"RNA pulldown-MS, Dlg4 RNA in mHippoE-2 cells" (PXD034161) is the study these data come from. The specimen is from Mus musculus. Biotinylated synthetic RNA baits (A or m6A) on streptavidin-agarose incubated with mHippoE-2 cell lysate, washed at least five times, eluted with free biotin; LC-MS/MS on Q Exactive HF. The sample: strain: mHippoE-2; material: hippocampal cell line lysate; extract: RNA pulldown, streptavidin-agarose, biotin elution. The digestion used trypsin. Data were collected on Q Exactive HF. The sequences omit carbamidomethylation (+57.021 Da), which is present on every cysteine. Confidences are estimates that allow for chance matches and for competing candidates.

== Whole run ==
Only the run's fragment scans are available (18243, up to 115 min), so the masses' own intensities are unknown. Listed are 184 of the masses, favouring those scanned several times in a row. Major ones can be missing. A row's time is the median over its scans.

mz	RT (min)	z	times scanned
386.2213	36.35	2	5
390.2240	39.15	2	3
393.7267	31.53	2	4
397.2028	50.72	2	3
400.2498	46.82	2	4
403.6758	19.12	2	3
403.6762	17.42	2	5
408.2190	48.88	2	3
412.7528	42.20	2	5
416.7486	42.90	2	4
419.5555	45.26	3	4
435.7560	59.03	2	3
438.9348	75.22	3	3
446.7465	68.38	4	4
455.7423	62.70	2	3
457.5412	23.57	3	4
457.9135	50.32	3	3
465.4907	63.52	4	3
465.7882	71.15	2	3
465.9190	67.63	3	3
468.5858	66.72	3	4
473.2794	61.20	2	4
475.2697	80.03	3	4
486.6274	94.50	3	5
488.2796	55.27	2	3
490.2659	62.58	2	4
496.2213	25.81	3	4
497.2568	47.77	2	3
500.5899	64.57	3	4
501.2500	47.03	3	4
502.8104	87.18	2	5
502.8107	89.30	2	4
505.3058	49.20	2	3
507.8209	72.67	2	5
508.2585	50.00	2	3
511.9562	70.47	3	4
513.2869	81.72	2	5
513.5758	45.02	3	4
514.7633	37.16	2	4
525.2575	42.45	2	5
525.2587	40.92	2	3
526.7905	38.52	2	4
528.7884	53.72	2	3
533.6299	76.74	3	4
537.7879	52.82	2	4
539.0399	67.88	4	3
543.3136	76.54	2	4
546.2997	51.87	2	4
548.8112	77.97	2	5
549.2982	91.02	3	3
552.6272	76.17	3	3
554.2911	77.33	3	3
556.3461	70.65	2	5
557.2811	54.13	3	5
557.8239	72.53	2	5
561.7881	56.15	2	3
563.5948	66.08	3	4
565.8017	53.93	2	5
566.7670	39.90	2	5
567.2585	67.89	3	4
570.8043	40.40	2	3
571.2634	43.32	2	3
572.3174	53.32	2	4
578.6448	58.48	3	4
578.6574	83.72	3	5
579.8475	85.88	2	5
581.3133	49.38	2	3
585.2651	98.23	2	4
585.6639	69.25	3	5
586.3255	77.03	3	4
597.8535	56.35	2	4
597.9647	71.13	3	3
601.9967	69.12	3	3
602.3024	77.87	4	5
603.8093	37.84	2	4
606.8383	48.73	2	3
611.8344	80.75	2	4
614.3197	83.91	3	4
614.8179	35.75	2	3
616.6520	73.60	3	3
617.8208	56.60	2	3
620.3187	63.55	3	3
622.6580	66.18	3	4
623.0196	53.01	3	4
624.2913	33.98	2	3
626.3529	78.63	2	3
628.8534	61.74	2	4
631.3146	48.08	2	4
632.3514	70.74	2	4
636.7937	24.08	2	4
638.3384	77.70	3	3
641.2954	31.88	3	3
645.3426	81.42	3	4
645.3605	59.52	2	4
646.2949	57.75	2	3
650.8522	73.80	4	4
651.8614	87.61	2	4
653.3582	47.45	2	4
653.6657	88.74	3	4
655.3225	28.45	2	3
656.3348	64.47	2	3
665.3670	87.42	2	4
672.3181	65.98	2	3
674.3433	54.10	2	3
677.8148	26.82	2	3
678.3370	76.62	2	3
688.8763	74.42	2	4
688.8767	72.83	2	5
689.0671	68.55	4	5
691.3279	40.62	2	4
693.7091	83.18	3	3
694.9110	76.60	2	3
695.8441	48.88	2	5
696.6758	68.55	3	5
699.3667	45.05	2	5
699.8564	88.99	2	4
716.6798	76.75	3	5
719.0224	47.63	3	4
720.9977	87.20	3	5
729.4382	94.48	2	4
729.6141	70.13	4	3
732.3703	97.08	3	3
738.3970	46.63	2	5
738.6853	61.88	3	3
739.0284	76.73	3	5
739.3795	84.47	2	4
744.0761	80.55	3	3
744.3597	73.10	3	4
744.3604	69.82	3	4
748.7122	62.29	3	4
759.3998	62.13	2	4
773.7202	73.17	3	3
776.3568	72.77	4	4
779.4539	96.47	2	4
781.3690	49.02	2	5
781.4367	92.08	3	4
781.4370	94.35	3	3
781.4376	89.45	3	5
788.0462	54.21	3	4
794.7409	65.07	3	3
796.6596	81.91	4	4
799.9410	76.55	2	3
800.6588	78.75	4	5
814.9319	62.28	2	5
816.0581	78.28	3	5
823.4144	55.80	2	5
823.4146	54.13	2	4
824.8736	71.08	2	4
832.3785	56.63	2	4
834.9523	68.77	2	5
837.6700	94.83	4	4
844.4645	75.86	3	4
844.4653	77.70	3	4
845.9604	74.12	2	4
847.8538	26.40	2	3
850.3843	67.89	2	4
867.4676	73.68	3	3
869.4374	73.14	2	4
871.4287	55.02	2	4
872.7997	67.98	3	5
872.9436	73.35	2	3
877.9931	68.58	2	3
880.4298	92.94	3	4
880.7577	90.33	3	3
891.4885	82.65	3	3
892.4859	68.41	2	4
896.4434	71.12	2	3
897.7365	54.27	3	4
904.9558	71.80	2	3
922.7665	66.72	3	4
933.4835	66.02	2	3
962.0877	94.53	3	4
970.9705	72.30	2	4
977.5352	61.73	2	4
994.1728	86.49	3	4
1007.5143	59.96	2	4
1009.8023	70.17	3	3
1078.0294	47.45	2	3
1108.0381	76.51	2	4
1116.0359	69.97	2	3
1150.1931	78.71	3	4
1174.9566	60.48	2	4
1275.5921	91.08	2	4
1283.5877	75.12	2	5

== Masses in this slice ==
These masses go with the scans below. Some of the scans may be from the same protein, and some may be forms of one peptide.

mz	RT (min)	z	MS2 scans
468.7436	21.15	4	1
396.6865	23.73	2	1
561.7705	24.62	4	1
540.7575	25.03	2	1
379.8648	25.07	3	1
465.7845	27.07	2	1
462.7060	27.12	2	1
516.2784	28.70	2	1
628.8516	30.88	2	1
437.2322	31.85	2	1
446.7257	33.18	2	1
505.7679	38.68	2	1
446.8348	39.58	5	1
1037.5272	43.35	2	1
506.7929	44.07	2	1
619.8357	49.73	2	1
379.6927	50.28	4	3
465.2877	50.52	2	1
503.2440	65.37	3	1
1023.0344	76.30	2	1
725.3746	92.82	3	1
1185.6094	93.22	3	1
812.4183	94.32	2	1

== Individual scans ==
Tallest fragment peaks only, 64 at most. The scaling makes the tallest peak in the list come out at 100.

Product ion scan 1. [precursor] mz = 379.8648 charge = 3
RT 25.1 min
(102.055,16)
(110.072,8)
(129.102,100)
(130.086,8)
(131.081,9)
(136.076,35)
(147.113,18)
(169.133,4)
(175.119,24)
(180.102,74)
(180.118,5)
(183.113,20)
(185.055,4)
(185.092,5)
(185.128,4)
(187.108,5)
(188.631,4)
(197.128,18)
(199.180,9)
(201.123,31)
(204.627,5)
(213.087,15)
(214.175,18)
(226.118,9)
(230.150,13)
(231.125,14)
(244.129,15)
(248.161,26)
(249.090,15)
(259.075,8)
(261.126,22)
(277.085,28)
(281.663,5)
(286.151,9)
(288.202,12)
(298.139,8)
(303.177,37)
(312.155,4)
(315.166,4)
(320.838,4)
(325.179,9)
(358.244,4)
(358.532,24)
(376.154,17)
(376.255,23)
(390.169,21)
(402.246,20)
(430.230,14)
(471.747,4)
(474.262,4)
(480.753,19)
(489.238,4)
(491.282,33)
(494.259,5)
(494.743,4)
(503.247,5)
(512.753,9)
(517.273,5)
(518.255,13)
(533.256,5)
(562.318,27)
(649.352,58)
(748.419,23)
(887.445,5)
Match: LM[Oxidation]EVSADKTK
ID confidence: secure, 99%
Runners-up: none
Protein: Lupus La protein homolog (Ssb, P32067)
Peak labels: [(102.055, "imm E"), (129.102, "y1-H2O"), (130.086, "y1-NH3"), (147.113, "y1"), (180.118, "y3-NH3^2"), (188.631, "y3^2"), (197.128, "b2-CH4SO"), (230.150, "y2-H2O"), (248.161, "y2"), (261.126, "b2"), (281.663, "y5^2"), (315.166, "int(ADK)"), (325.179, "y6^2"), (358.244, "y3-H2O"), (358.532, "precursor-CH4SO^3"), (376.154, "int(M[Oxidation]EV)"), (376.255, "y3"), (390.169, "b3"), (430.230, "y8-H2O^2"), (480.753, "y9-CH4SO^2"), (489.238, "b4"), (491.282, "y4"), (512.753, "y9^2"), (562.318, "y5"), (649.352, "y6"), (748.419, "y7")]

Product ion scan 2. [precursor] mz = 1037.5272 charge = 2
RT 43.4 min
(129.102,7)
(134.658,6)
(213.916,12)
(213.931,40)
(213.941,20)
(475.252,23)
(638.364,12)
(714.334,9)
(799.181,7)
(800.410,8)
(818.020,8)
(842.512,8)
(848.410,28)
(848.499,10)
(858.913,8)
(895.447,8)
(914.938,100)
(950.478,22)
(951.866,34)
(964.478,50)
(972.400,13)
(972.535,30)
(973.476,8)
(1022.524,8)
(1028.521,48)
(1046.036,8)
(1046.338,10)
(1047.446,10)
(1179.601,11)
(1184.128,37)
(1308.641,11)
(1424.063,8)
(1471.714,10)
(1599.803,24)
Match: SPSRPLPEVTDEYKNDVK
ID confidence: probable, 90%
Runners-up: none
Protein: Lupus La protein homolog (Ssb, P32067)
Peak labels: [(129.102, "y1-H2O"), (475.252, "y4"), (638.364, "b6"), (800.410, "b14^2"), (848.410, "b15-H2O^2"), (895.447, "y7"), (914.938, "b16^2"), (964.478, "b17^2"), (1028.521, "precursor-H2O^2"), (1179.601, "b11"), (1308.641, "b12"), (1471.714, "b13"), (1599.803, "b14")]

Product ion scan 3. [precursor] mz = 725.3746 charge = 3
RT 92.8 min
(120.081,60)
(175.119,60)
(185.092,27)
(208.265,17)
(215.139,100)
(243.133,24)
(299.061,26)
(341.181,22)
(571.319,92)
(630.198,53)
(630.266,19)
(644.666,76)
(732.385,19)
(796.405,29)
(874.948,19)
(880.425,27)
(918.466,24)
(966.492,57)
Match: ELPSGVEELLNLGHDPLADR
ID confidence: probable, 90%
Runners-up: none
Protein: Major vault protein (Mvp, Q9EQK5)
Peak labels: [(175.119, "y1"), (185.092, "int(PS)"), (215.139, "a2"), (243.133, "b2"), (341.181, "int(PSGV)"), (571.319, "y5"), (644.666, "y18^3"), (796.405, "y14^2"), (880.425, "y8"), (966.492, "y18^2")]

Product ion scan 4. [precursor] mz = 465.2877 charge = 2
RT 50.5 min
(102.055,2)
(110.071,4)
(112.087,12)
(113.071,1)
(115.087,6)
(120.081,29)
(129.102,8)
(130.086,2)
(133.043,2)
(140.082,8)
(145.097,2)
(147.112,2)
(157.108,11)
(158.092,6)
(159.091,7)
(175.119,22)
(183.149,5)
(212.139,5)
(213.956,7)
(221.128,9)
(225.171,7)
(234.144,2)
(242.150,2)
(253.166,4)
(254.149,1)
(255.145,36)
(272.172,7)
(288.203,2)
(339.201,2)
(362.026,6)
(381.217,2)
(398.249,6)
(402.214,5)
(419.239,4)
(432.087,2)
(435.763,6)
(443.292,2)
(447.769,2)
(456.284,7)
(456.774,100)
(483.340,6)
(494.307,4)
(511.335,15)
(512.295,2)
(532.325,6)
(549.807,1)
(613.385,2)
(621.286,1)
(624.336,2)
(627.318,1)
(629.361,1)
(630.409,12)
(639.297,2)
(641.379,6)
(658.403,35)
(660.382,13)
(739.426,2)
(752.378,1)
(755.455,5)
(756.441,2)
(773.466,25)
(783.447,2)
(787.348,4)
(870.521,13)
Match: RQILMLR
ID confidence: favoured, 65%
Runners-up: RIQLMLR (outside chance, 15%); something unlisted (outside chance, 20%)
Protein: Phosphorylase b kinase gamma catalytic chain, liver/testis isoform (Phkg2, Q9DB30), if the peptide is right
Peak labels (top candidate): [(112.087, "imm R-NH3"), (157.108, "y1-H2O"), (158.092, "y1-NH3"), (175.119, "y1"), (242.150, "int(QI)"), (288.203, "y2"), (381.217, "b3-NH3"), (398.249, "b3"), (402.214, "y3-NH3"), (419.239, "y3"), (456.284, "precursor-H2O^2"), (456.774, "precursor-NH3^2"), (483.340, "a4"), (494.307, "b4-NH3"), (511.335, "b4"), (532.325, "y4"), (755.455, "b6"), (756.441, "y6-NH3"), (773.466, "y6")]

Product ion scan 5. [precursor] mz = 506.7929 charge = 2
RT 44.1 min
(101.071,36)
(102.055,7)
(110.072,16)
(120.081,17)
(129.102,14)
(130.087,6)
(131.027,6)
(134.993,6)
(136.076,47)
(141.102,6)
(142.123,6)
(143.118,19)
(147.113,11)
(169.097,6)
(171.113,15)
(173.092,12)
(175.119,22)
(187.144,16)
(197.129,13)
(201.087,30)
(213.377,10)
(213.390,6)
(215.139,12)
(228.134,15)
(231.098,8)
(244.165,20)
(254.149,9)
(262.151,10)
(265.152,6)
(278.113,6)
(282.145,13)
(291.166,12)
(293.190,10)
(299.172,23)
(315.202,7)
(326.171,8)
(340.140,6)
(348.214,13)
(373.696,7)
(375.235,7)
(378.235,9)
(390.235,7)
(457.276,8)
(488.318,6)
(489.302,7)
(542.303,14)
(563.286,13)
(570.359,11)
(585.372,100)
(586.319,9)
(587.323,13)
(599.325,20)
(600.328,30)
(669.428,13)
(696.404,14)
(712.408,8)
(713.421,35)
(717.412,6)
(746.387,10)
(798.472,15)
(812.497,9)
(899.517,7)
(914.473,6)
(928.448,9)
Match: EAVQPLLSR
ID confidence: secure, 99%
Runners-up: none
Protein: Cap-specific mRNA (nucleoside-2'-O-)-methyltransferase 2 (Cmtr2, Q8BWQ4)
Peak labels: [(101.071, "imm Q"), (102.055, "a1"), (173.092, "a2"), (175.119, "y1"), (201.087, "b2"), (262.151, "y2"), (282.145, "b3-H2O"), (293.190, "y5^2"), (348.214, "y6-H2O^2"), (375.235, "y3"), (488.318, "y4"), (585.372, "y5"), (696.404, "y6-NH3"), (812.497, "y7")]
Looks chimeric with: GLQLGPAAAGR/2 at m/z 505.79, with b2 171.113, b3 299.172, y6 542.303, y7 599.325, y8 712.408

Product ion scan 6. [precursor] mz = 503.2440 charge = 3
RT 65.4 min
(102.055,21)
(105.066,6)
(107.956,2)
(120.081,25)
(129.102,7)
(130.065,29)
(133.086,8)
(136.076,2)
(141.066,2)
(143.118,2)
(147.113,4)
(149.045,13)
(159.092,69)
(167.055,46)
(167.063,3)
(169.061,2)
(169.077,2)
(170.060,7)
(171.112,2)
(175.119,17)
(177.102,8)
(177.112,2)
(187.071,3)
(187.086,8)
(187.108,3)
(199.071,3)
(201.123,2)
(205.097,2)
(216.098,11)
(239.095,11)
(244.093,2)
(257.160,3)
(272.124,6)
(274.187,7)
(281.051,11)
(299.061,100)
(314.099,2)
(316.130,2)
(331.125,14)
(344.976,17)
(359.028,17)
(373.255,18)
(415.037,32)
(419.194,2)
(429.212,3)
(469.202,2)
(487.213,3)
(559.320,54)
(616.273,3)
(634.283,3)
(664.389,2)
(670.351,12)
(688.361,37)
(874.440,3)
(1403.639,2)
Match: SQDVGFWEGEVVR
ID confidence: secure, 99%
Runners-up: none
Protein: LIM domain and actin-binding protein 1 (Lima1, Q9ERG0)
Peak labels: [(102.055, "imm E"), (120.081, "imm F"), (159.092, "imm W"), (169.061, "int(EG-H2O)"), (175.119, "y1"), (177.102, "int(GF-CO)"), (187.071, "int(EG)"), (199.071, "b2-NH3"), (205.097, "int(GF)"), (216.098, "b2"), (244.093, "int(QD)"), (257.160, "y2-NH3"), (272.124, "int(DVG)"), (274.187, "y2"), (314.099, "b3-NH3"), (316.130, "int(WE)"), (331.125, "b3"), (373.255, "y3"), (419.194, "int(DVGF)"), (429.212, "y7-NH3^2"), (469.202, "b5-H2O"), (487.213, "b5"), (559.320, "y5"), (616.273, "b6-H2O"), (634.283, "b6"), (670.351, "y6-H2O"), (688.361, "y6"), (874.440, "y7")]

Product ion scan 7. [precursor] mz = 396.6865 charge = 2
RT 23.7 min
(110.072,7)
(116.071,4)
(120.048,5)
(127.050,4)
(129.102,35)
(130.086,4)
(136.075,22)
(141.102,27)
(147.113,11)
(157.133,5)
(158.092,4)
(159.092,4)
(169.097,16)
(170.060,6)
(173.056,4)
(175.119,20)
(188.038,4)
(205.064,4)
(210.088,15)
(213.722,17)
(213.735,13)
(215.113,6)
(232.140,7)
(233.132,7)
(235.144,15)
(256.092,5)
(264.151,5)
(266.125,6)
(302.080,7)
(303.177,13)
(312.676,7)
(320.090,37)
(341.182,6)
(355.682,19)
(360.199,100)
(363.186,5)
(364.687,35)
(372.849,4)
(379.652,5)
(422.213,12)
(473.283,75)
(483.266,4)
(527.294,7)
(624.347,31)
Match: DGM[Oxidation]LGAGR
ID confidence: secure, 99%
Runners-up: none
Protein: RNA-binding protein NOB1 (Nob1, Q8BW10)
Peak labels: [(158.092, "y1-NH3"), (173.056, "b2"), (175.119, "y1"), (205.064, "int(GM[Oxidation])"), (215.113, "y2-NH3"), (232.140, "y2"), (256.092, "b3-CH4SO"), (302.080, "b3-H2O"), (303.177, "y3"), (320.090, "b3"), (360.199, "y4"), (364.687, "precursor-CH4SO^2"), (473.283, "y5")]

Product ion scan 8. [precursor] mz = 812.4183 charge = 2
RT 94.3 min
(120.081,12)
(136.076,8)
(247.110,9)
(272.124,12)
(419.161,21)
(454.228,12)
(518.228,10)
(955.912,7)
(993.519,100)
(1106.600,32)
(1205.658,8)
Match: GDVM[Oxidation]VLPILSCFTR
ID confidence: probable, 90%
Runners-up: none
Protein: Cap-specific mRNA (nucleoside-2'-O-)-methyltransferase 2 (Cmtr2, Q8BWQ4)
Peak labels: [(120.081, "imm F"), (247.110, "int(VM[Oxidation])"), (272.124, "b3"), (419.161, "b4"), (454.228, "b5-CH4SO"), (518.228, "b5"), (993.519, "y8"), (1106.600, "y9"), (1205.658, "y10")]

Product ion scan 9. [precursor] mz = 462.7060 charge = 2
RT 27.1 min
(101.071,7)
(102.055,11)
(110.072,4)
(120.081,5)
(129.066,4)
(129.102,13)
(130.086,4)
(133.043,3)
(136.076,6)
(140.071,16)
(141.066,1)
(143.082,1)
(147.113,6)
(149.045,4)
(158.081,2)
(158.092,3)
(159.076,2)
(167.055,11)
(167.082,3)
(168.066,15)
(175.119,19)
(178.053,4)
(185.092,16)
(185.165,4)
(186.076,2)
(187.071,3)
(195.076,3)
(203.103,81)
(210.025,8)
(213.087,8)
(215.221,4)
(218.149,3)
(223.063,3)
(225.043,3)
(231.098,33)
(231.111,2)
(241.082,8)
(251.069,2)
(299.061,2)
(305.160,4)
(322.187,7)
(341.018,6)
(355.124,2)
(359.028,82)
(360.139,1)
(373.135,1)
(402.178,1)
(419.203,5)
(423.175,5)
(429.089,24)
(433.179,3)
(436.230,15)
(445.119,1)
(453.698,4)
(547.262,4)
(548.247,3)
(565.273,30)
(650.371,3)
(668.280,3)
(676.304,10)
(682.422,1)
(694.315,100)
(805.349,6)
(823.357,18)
Match: TEEENFR
ID confidence: secure, 99%
Runners-up: none
Protein: Cellular tumor antigen p53 (Tp53, P02340)
Peak labels: [(102.055, "imm E"), (120.081, "imm F"), (158.092, "y1-NH3"), (175.119, "y1"), (203.103, "a2"), (213.087, "b2-H2O"), (231.098, "b2"), (305.160, "y2-NH3"), (322.187, "y2"), (355.124, "int(EEN-H2O)"), (360.139, "b3"), (373.135, "int(EEN)"), (419.203, "y3-NH3"), (436.230, "y3"), (453.698, "precursor-H2O^2"), (547.262, "y4-H2O"), (548.247, "y4-NH3"), (565.273, "y4"), (676.304, "y5-H2O"), (694.315, "y5"), (805.349, "y6-H2O"), (823.357, "y6")]

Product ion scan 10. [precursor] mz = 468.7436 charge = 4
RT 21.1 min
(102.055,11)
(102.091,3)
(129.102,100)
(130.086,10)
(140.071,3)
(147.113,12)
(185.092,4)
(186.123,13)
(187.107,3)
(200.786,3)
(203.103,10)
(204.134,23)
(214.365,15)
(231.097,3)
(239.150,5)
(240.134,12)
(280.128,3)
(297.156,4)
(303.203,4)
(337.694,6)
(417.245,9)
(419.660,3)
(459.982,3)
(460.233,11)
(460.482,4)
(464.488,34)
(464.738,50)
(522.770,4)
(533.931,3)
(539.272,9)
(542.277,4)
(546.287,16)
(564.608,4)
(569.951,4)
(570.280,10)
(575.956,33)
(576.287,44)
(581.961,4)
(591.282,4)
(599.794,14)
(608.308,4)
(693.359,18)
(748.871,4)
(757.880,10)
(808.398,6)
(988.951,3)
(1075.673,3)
Match: KQTENARPSGEKENVGK
ID confidence: secure, 99%
Runners-up: none
Protein: LIM domain and actin-binding protein 1 (Lima1, Q9ERG0)
Peak labels: [(102.055, "imm E"), (129.102, "y1-H2O"), (130.086, "y1-NH3"), (147.113, "y1"), (185.092, "int(PS)"), (186.123, "y2-H2O"), (187.107, "y2-NH3"), (203.103, "int(TE-CO)"), (204.134, "y2"), (231.097, "int(TE)"), (239.150, "b2-H2O"), (240.134, "b2-NH3"), (303.203, "y3"), (337.694, "y6^2"), (417.245, "y4"), (464.488, "precursor-NH3^4"), (464.738, "precursor-NH3^4+i"), (522.770, "y10^2"), (539.272, "y15^3"), (546.287, "y5"), (575.956, "b16^3"), (576.287, "b16^3+i"), (581.961, "y16^3"), (591.282, "b11-NH3^2"), (599.794, "b11^2"), (693.359, "y13^2"), (748.871, "y14-H2O^2"), (757.880, "y14^2"), (808.398, "y15^2")]

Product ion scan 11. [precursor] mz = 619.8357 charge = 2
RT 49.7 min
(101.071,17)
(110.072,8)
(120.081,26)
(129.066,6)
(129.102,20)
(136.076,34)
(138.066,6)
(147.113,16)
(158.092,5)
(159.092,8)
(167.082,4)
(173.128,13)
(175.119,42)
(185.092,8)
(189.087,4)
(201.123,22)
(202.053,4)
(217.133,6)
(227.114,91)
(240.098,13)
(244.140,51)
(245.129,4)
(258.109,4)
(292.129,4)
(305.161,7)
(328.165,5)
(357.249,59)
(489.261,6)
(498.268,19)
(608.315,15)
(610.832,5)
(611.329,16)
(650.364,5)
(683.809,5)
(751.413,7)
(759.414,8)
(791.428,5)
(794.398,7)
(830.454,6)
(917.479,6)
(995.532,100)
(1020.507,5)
Match: SRPFTVAASFR
ID confidence: secure, 99%
Runners-up: none
Protein: LIM domain and actin-binding protein 1 (Lima1, Q9ERG0)
Peak labels: [(120.081, "imm F"), (158.092, "y1-NH3"), (173.128, "int(TV-CO)"), (175.119, "y1"), (201.123, "int(TV)"), (217.133, "int(PF-CO)"), (227.114, "b2-NH3"), (244.140, "b2"), (245.129, "int(PF)"), (305.161, "y2-NH3"), (489.261, "y9-H2O^2"), (498.268, "y9^2"), (610.832, "precursor-H2O^2"), (611.329, "precursor-NH3^2"), (650.364, "y6"), (751.413, "y7"), (759.414, "b7"), (830.454, "b8"), (917.479, "b9"), (995.532, "y9")]

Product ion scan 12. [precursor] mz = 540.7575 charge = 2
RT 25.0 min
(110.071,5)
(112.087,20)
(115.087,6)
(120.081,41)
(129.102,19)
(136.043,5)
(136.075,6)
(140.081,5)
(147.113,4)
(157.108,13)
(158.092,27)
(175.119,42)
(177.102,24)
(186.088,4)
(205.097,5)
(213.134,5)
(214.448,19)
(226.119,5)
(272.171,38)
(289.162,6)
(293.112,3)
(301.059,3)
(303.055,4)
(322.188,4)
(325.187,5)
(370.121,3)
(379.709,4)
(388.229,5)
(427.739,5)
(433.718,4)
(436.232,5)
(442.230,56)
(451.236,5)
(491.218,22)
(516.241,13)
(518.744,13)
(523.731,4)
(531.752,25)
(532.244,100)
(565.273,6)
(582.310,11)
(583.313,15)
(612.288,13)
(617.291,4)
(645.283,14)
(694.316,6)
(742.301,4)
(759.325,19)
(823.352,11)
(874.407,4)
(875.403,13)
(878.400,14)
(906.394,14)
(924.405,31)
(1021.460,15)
Against scan 9, this peptide measures about 156.10 Da heavier. The peaks in common include scan 9's y1, y2, y3, y4, y5 and y6. Moved by the same mass: scan 9's b3 to 516.241 (b4 here).
Match: RTEEENFR
ID confidence: secure, 99%
Runners-up: none
Protein: Cellular tumor antigen p53 (Tp53, P02340)
Peak labels: [(112.087, "imm R-NH3"), (120.081, "imm F"), (157.108, "y1-H2O"), (158.092, "y1-NH3"), (175.119, "y1"), (322.188, "y2"), (436.232, "y3"), (516.241, "b4"), (531.752, "precursor-H2O^2"), (532.244, "precursor-NH3^2"), (565.273, "y4"), (617.291, "a5"), (645.283, "b5"), (694.316, "y5"), (742.301, "b6-NH3"), (759.325, "b6"), (823.352, "y6"), (878.400, "a7"), (906.394, "b7"), (924.405, "y7")]

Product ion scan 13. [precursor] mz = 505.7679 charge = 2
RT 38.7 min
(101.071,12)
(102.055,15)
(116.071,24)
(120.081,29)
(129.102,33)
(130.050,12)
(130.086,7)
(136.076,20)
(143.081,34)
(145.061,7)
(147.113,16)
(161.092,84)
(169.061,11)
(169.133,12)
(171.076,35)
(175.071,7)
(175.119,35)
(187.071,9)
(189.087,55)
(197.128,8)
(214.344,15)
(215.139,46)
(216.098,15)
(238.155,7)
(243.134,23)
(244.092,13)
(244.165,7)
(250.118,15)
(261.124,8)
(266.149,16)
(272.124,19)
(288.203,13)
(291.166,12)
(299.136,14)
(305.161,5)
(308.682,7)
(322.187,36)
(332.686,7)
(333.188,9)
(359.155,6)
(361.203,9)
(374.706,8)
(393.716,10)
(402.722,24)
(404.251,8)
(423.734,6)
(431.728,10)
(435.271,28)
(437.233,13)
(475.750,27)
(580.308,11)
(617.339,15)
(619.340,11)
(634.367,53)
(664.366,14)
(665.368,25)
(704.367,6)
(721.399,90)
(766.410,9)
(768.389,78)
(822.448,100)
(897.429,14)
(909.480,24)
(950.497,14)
Match: TSTSQAIFR
ID confidence: secure, 99%
Runners-up: none
Protein: Aspartate--tRNA ligase, cytoplasmic (Dars1, Q922B2)
Peak labels: [(101.071, "imm Q"), (120.081, "imm F"), (161.092, "a2"), (171.076, "b2-H2O"), (175.119, "y1"), (189.087, "b2"), (216.098, "int(SQ)"), (272.124, "b3-H2O"), (305.161, "y2-NH3"), (322.187, "y2"), (359.155, "b4-H2O"), (361.203, "y6^2"), (402.722, "y7-H2O^2"), (435.271, "y3"), (617.339, "y5-NH3"), (634.367, "y5"), (704.367, "y6-NH3"), (721.399, "y6"), (822.448, "y7"), (909.480, "y8")]

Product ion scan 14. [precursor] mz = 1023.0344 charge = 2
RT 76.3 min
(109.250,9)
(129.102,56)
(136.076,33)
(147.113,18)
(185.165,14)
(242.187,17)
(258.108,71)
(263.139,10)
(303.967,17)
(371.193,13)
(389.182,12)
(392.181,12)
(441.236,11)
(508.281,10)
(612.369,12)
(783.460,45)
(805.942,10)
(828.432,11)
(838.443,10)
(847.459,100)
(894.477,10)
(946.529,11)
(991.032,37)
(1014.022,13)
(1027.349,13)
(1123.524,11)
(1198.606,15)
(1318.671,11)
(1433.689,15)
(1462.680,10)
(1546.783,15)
Match: EQIKLDEGWVPLETM[Oxidation]IK
ID confidence: secure, 99%
Runners-up: none
Protein: Lupus La protein homolog (Ssb, P32067)
Peak labels: [(129.102, "y1-H2O"), (147.113, "y1"), (242.187, "y2-H2O"), (258.108, "b2"), (371.193, "b3"), (441.236, "int(PLET)"), (508.281, "y4"), (612.369, "b5"), (783.460, "y7-CH4SO"), (847.459, "y7"), (894.477, "y15^2"), (946.529, "y8"), (991.032, "precursor-CH4SO^2"), (1014.022, "precursor-H2O^2"), (1198.606, "b10"), (1318.671, "y11"), (1433.689, "y12"), (1546.783, "y13")]

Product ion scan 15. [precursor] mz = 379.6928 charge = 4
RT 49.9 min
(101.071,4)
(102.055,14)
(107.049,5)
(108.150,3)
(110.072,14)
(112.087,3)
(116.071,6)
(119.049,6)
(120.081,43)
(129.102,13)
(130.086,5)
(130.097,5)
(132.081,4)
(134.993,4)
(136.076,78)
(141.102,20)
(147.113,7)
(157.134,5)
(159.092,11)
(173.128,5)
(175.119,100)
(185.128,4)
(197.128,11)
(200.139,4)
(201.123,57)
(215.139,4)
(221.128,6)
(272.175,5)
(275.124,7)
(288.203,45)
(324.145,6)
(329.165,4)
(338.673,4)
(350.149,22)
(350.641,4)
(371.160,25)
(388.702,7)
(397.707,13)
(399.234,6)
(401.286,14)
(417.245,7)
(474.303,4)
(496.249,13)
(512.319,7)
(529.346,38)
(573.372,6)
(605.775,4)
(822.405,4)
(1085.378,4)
Match: unidentified

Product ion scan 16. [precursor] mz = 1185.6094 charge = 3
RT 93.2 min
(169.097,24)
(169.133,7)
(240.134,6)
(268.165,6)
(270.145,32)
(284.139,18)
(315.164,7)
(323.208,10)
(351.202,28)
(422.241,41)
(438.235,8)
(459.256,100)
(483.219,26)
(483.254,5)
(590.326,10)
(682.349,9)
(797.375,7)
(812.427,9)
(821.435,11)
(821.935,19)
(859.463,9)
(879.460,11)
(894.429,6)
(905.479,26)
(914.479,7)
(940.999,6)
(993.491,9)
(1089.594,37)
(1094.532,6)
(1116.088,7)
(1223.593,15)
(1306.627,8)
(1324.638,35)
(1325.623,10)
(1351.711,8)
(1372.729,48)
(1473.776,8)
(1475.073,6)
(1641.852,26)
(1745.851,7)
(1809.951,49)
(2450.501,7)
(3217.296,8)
Match: VSGAPAAQDPVTETPGPVAPAPATPWPLSSFVPSQK
ID confidence: probable, 90%
Runners-up: none
Protein: Cellular tumor antigen p53 (Tp53, P02340)
Peak labels: [(169.097, "b2-H2O"), (240.134, "int(APA)"), (268.165, "int(PVA)"), (270.145, "int(PAT)"), (284.139, "int(PW)"), (315.164, "b4"), (351.202, "int(PGPV)"), (422.241, "int(PGPVA)"), (438.235, "int(PAPAT)"), (459.256, "y4"), (483.219, "int(PAAQD)"), (483.254, "b6"), (682.349, "b8"), (797.375, "b9"), (812.427, "y15-H2O^2"), (821.435, "y15^2"), (821.935, "y15^2+i"), (879.460, "y8"), (894.429, "b10"), (905.479, "y17^2"), (940.999, "y18^2"), (993.491, "b11"), (1089.594, "y10"), (1094.532, "b12"), (1116.088, "y22^2"), (1223.593, "b13"), (1306.627, "b14-H2O"), (1324.638, "b14"), (1372.729, "y12"), (1473.776, "y13"), (1641.852, "y15"), (1745.851, "b19"), (1809.951, "y17")]

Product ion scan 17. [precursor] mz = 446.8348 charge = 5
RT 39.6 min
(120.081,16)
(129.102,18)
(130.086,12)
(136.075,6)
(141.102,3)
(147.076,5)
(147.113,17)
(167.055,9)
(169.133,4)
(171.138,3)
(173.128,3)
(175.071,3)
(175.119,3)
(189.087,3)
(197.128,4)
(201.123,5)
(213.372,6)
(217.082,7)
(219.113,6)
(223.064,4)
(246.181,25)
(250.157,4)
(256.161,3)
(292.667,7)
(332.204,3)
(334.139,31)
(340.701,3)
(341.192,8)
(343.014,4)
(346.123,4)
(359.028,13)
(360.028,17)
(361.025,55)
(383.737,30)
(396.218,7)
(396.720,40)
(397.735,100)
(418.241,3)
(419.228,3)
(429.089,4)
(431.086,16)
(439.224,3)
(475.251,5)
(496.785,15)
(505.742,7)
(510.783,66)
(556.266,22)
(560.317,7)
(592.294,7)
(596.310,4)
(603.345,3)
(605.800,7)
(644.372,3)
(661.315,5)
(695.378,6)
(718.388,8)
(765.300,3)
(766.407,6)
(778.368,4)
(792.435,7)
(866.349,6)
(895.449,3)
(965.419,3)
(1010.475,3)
Match: RSPSRPLPEVTDEYKNDVK
ID confidence: secure, 99%
Runners-up: none
Protein: Lupus La protein homolog (Ssb, P32067)
Peak labels: [(129.102, "y1-H2O"), (130.086, "y1-NH3"), (136.075, "imm Y"), (147.113, "y1"), (173.128, "int(VT-CO)"), (189.087, "int(TD-CO)"), (201.123, "int(VT)"), (217.082, "int(TD)"), (246.181, "y2"), (292.667, "b5^2"), (341.192, "b3"), (346.123, "int(TDE)"), (397.735, "b7^2"), (439.224, "y7-H2O^2"), (475.251, "y4"), (505.742, "y8^2"), (510.783, "b9^2"), (556.266, "y9^2"), (560.317, "b10^2"), (603.345, "y5"), (605.800, "y10^2"), (661.315, "y11-H2O^2"), (766.407, "y6"), (895.449, "y7"), (1010.475, "y8")]

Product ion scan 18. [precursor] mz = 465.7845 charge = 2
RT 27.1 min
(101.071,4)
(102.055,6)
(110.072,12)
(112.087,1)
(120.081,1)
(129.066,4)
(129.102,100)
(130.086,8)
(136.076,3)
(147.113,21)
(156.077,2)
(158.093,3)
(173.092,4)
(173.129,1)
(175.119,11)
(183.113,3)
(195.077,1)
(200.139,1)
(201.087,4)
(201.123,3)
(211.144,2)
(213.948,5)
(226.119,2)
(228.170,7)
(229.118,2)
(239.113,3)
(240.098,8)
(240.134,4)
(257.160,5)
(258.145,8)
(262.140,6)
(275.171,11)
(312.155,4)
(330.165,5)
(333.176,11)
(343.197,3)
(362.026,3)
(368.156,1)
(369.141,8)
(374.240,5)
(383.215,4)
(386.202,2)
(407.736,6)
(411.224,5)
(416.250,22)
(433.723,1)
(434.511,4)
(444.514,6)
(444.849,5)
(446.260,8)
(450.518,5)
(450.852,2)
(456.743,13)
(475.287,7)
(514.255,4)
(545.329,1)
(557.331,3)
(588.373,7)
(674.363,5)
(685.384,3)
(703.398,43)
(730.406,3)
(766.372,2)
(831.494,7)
Match: VKDLTVQK
ID confidence: secure, 99%
Runners-up: none
Protein: Aspartate--tRNA ligase, cytoplasmic (Dars1, Q922B2)
Peak labels: [(101.071, "imm Q"), (129.102, "y1-H2O"), (130.086, "y1-NH3"), (147.113, "y1"), (211.144, "b2-NH3"), (228.170, "b2"), (257.160, "y2-H2O"), (258.145, "y2-NH3"), (275.171, "y2"), (312.155, "int(DLT-H2O)"), (330.165, "int(DLT)"), (343.197, "b3"), (374.240, "y3"), (407.736, "y7-NH3^2"), (416.250, "y7^2"), (475.287, "y4"), (557.331, "b5"), (588.373, "y5"), (685.384, "y6-H2O"), (703.398, "y6"), (831.494, "y7")]

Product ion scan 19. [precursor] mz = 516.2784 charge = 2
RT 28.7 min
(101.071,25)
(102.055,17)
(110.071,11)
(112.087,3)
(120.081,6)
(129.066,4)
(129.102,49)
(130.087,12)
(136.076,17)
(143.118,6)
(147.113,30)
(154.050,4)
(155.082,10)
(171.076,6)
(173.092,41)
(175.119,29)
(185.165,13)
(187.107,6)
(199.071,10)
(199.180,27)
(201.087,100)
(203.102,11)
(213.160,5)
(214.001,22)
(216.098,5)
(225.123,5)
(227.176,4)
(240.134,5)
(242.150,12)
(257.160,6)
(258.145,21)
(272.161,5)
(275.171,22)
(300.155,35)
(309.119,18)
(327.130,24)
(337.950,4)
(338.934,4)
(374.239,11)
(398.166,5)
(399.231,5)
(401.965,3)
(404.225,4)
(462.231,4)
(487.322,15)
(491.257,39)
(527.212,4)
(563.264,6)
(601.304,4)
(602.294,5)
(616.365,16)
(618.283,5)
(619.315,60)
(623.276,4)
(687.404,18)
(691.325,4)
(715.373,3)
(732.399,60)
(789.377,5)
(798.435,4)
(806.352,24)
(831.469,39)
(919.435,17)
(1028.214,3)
Match: AEVLQSTQR
ID confidence: secure, 99%
Runners-up: none
Protein: Protein PRRC2C (Prrc2c, Q3TLH4)
Peak labels: [(101.071, "imm Q"), (102.055, "imm E"), (112.087, "imm R-NH3"), (173.092, "a2"), (175.119, "y1"), (185.165, "int(VL-CO)"), (201.087, "b2"), (213.160, "int(VL)"), (216.098, "int(QS)"), (242.150, "int(LQ)"), (272.161, "a3"), (300.155, "b3"), (404.225, "y3"), (491.257, "y4"), (601.304, "y5-H2O"), (602.294, "y5-NH3"), (619.315, "y5"), (715.373, "y6-NH3"), (732.399, "y6"), (831.469, "y7")]
Looks chimeric with: ILDQSEAEK/2 at m/z 516.76, with y1 147.113, b2 227.176, y5 563.264, y6 691.325, y7 806.352, y8 919.435

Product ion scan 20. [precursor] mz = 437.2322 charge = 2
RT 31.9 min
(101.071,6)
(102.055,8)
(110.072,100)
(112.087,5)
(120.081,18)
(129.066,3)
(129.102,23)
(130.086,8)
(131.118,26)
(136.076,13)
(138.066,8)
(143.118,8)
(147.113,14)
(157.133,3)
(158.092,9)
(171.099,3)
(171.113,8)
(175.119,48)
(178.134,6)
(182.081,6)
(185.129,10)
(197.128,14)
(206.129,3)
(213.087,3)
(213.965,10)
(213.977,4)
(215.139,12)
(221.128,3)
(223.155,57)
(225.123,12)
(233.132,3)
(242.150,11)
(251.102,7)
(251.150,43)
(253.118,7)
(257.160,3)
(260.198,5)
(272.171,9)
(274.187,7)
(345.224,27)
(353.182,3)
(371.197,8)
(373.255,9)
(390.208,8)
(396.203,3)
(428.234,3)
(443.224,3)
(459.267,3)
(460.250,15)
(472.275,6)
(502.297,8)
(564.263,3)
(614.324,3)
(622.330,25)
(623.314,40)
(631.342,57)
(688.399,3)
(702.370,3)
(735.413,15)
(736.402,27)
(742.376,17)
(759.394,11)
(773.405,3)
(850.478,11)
Match: HIAFSGNK
ID confidence: uncertain, 40%
Runners-up: something unlisted (uncertain, 60%)
Protein: Large ribosomal subunit protein uL13m (Mrpl13, Q9D1P0), if the peptide is right
Peak labels: [(110.072, "imm H"), (120.081, "imm F"), (129.102, "y1-H2O"), (130.086, "y1-NH3"), (147.113, "y1"), (223.155, "a2"), (251.150, "b2"), (428.234, "precursor-H2O^2"), (623.314, "y6"), (736.402, "y7")]

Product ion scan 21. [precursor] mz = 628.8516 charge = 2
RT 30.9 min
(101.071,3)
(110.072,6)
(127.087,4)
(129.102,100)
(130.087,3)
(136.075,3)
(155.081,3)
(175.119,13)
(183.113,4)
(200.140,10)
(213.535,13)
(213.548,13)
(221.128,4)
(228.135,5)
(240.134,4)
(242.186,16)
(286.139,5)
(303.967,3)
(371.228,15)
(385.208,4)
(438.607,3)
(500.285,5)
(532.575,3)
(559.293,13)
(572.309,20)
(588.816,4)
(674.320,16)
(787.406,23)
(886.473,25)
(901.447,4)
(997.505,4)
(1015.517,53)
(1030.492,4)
Match: LKEVLDQQQR
ID confidence: secure, 99%
Runners-up: none
Protein: Zinc finger protein 277 (Znf277, E9Q6D6)
Peak labels: [(101.071, "imm Q"), (175.119, "y1"), (242.186, "b2"), (371.228, "b3"), (559.293, "y4"), (572.309, "y9^2"), (674.320, "y5"), (787.406, "y6"), (886.473, "y7"), (997.505, "y8-H2O"), (1015.517, "y8")]

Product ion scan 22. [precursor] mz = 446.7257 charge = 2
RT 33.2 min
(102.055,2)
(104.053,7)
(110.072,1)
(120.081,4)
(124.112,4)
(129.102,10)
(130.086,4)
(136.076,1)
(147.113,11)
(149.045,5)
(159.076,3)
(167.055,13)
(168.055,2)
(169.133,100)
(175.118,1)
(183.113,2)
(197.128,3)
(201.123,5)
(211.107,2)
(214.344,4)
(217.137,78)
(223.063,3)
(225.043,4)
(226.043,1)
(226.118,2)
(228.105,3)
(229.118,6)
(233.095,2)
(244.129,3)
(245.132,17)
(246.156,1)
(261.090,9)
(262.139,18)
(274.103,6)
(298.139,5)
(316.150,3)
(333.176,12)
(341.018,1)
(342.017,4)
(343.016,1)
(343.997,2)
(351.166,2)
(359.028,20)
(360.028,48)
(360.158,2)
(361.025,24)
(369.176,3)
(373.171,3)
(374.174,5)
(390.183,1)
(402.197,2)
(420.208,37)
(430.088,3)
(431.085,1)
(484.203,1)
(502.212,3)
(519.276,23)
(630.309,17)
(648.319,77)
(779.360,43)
Match: LMEVSADK
ID confidence: secure, 99%
Runners-up: none
Protein: Lupus La protein homolog (Ssb, P32067)
Peak labels: [(102.055, "imm E"), (104.053, "imm M"), (129.102, "y1-H2O"), (130.086, "y1-NH3"), (147.113, "y1"), (159.076, "int(SA)"), (201.123, "int(EV-CO)"), (211.107, "int(EV-H2O)"), (217.137, "a2"), (229.118, "int(EV)"), (233.095, "int(ME-CO)"), (244.129, "y2-H2O"), (245.132, "b2"), (261.090, "int(ME)"), (262.139, "y2"), (274.103, "int(SAD)"), (316.150, "y3-NH3"), (333.176, "y3"), (360.158, "int(MEV)"), (373.171, "int(VSAD)"), (374.174, "b3"), (390.183, "y7^2"), (402.197, "y4-H2O"), (420.208, "y4"), (519.276, "y5"), (630.309, "y6-H2O"), (648.319, "y6"), (779.360, "y7")]

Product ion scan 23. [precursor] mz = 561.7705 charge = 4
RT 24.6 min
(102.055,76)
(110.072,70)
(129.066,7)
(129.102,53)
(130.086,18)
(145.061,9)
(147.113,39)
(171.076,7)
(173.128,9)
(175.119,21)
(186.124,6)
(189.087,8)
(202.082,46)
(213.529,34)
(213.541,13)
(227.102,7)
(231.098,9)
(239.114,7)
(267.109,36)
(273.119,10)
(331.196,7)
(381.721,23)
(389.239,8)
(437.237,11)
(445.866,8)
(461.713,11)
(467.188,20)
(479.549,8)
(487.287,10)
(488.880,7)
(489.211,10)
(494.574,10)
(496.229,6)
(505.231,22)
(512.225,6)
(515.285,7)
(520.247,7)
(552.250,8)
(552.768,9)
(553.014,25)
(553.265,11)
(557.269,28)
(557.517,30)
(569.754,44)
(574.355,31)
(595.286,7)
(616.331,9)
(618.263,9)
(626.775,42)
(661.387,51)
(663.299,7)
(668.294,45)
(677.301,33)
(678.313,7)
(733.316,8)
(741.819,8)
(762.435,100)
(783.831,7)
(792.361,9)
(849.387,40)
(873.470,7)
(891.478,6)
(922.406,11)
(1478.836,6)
Match: HEAEKPETSENTETSGKIEK
ID confidence: secure, 99%
Runners-up: none
Protein: LIM domain and actin-binding protein 1 (Lima1, Q9ERG0)
Peak labels: [(102.055, "imm E"), (110.072, "imm H"), (129.102, "y1-H2O"), (130.086, "y1-NH3"), (145.061, "int(SG)"), (147.113, "y1"), (171.076, "int(TS-H2O)"), (186.124, "int(GK)"), (189.087, "int(TS)"), (227.102, "int(PE)"), (231.098, "int(ET)"), (239.114, "a2"), (267.109, "b2"), (331.196, "y6^2"), (381.721, "y7^2"), (389.239, "y3"), (437.237, "y8-H2O^2"), (461.713, "b8^2"), (467.188, "b4"), (496.229, "b9-H2O^2"), (505.231, "b9^2"), (557.269, "precursor-H2O^4"), (557.517, "precursor-NH3^4"), (569.754, "b10^2"), (574.355, "y5"), (595.286, "b5"), (618.263, "b11-NH3^2"), (626.775, "b11^2"), (661.387, "y6"), (668.294, "b12-H2O^2"), (677.301, "b12^2"), (741.819, "b13^2"), (762.435, "y7"), (783.831, "b14-NH3^2"), (873.470, "y8-H2O"), (891.478, "y8")]

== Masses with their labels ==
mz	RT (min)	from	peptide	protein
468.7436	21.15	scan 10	KQTENARPSGEKENVGK	Lima1
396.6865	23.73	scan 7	DGM[Oxidation]LGAGR	Nob1
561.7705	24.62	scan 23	HEAEKPETSENTETSGKIEK	Lima1
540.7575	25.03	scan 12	RTEEENFR	Tp53
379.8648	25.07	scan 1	LM[Oxidation]EVSADKTK	Ssb
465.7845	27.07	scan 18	VKDLTVQK	Dars1
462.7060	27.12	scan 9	TEEENFR	Tp53
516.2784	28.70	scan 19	AEVLQSTQR	Prrc2c
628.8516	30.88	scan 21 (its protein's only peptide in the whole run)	LKEVLDQQQR	Znf277 (rests on one peptide)
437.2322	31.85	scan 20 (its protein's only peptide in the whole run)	HIAFSGNK (only a guess)	Mrpl13, if the peptide is right (rests on one peptide)
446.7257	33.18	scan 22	LMEVSADK	Ssb
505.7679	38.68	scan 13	TSTSQAIFR	Dars1
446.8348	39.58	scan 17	RSPSRPLPEVTDEYKNDVK	Ssb
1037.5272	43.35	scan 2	SPSRPLPEVTDEYKNDVK	Ssb
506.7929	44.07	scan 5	EAVQPLLSR	Cmtr2
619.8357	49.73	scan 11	SRPFTVAASFR	Lima1
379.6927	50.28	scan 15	unknown	-
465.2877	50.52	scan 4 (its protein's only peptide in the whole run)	RQILMLR (uncertain)	Phkg2, if the peptide is right (rests on one peptide)
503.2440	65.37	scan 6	SQDVGFWEGEVVR	Lima1
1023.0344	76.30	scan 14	EQIKLDEGWVPLETM[Oxidation]IK	Ssb
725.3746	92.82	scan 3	ELPSGVEELLNLGHDPLADR	Mvp
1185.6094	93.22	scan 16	VSGAPAAQDPVTETPGPVAPAPATPWPLSSFVPSQK	Tp53
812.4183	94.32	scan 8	GDVM[Oxidation]VLPILSCFTR	Cmtr2

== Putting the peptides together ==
- Scans 1, 2, 14, 17 and 22: 5 peptides of Lupus La protein homolog (Ssb, P32067). These scans cover residues 38-54, 79-88 and 91-109 of its 415 residues.
- Scans 5 and 8: 2 peptides of Cap-specific mRNA (nucleoside-2'-O-)-methyltransferase 2 (Cmtr2, Q8BWQ4). These scans cover residues 324-332 and 639-652 of its 767 residues.
- Scans 6, 10, 11 and 23: 4 peptides of LIM domain and actin-binding protein 1 (Lima1, Q9ERG0). These scans cover residues 170-189, 586-596, 633-649 and 720-732 of its 753 residues.
- Scans 9, 12 and 16: 3 peptides of Cellular tumor antigen p53 (Tp53, P02340). These scans cover residues 63-98 and 280-287 of its 390 residues.
- Scans 13 and 18: 2 peptides of Aspartate--tRNA ligase, cytoplasmic (Dars1, Q922B2). These scans cover residues 48-55 and 189-197 of its 501 residues.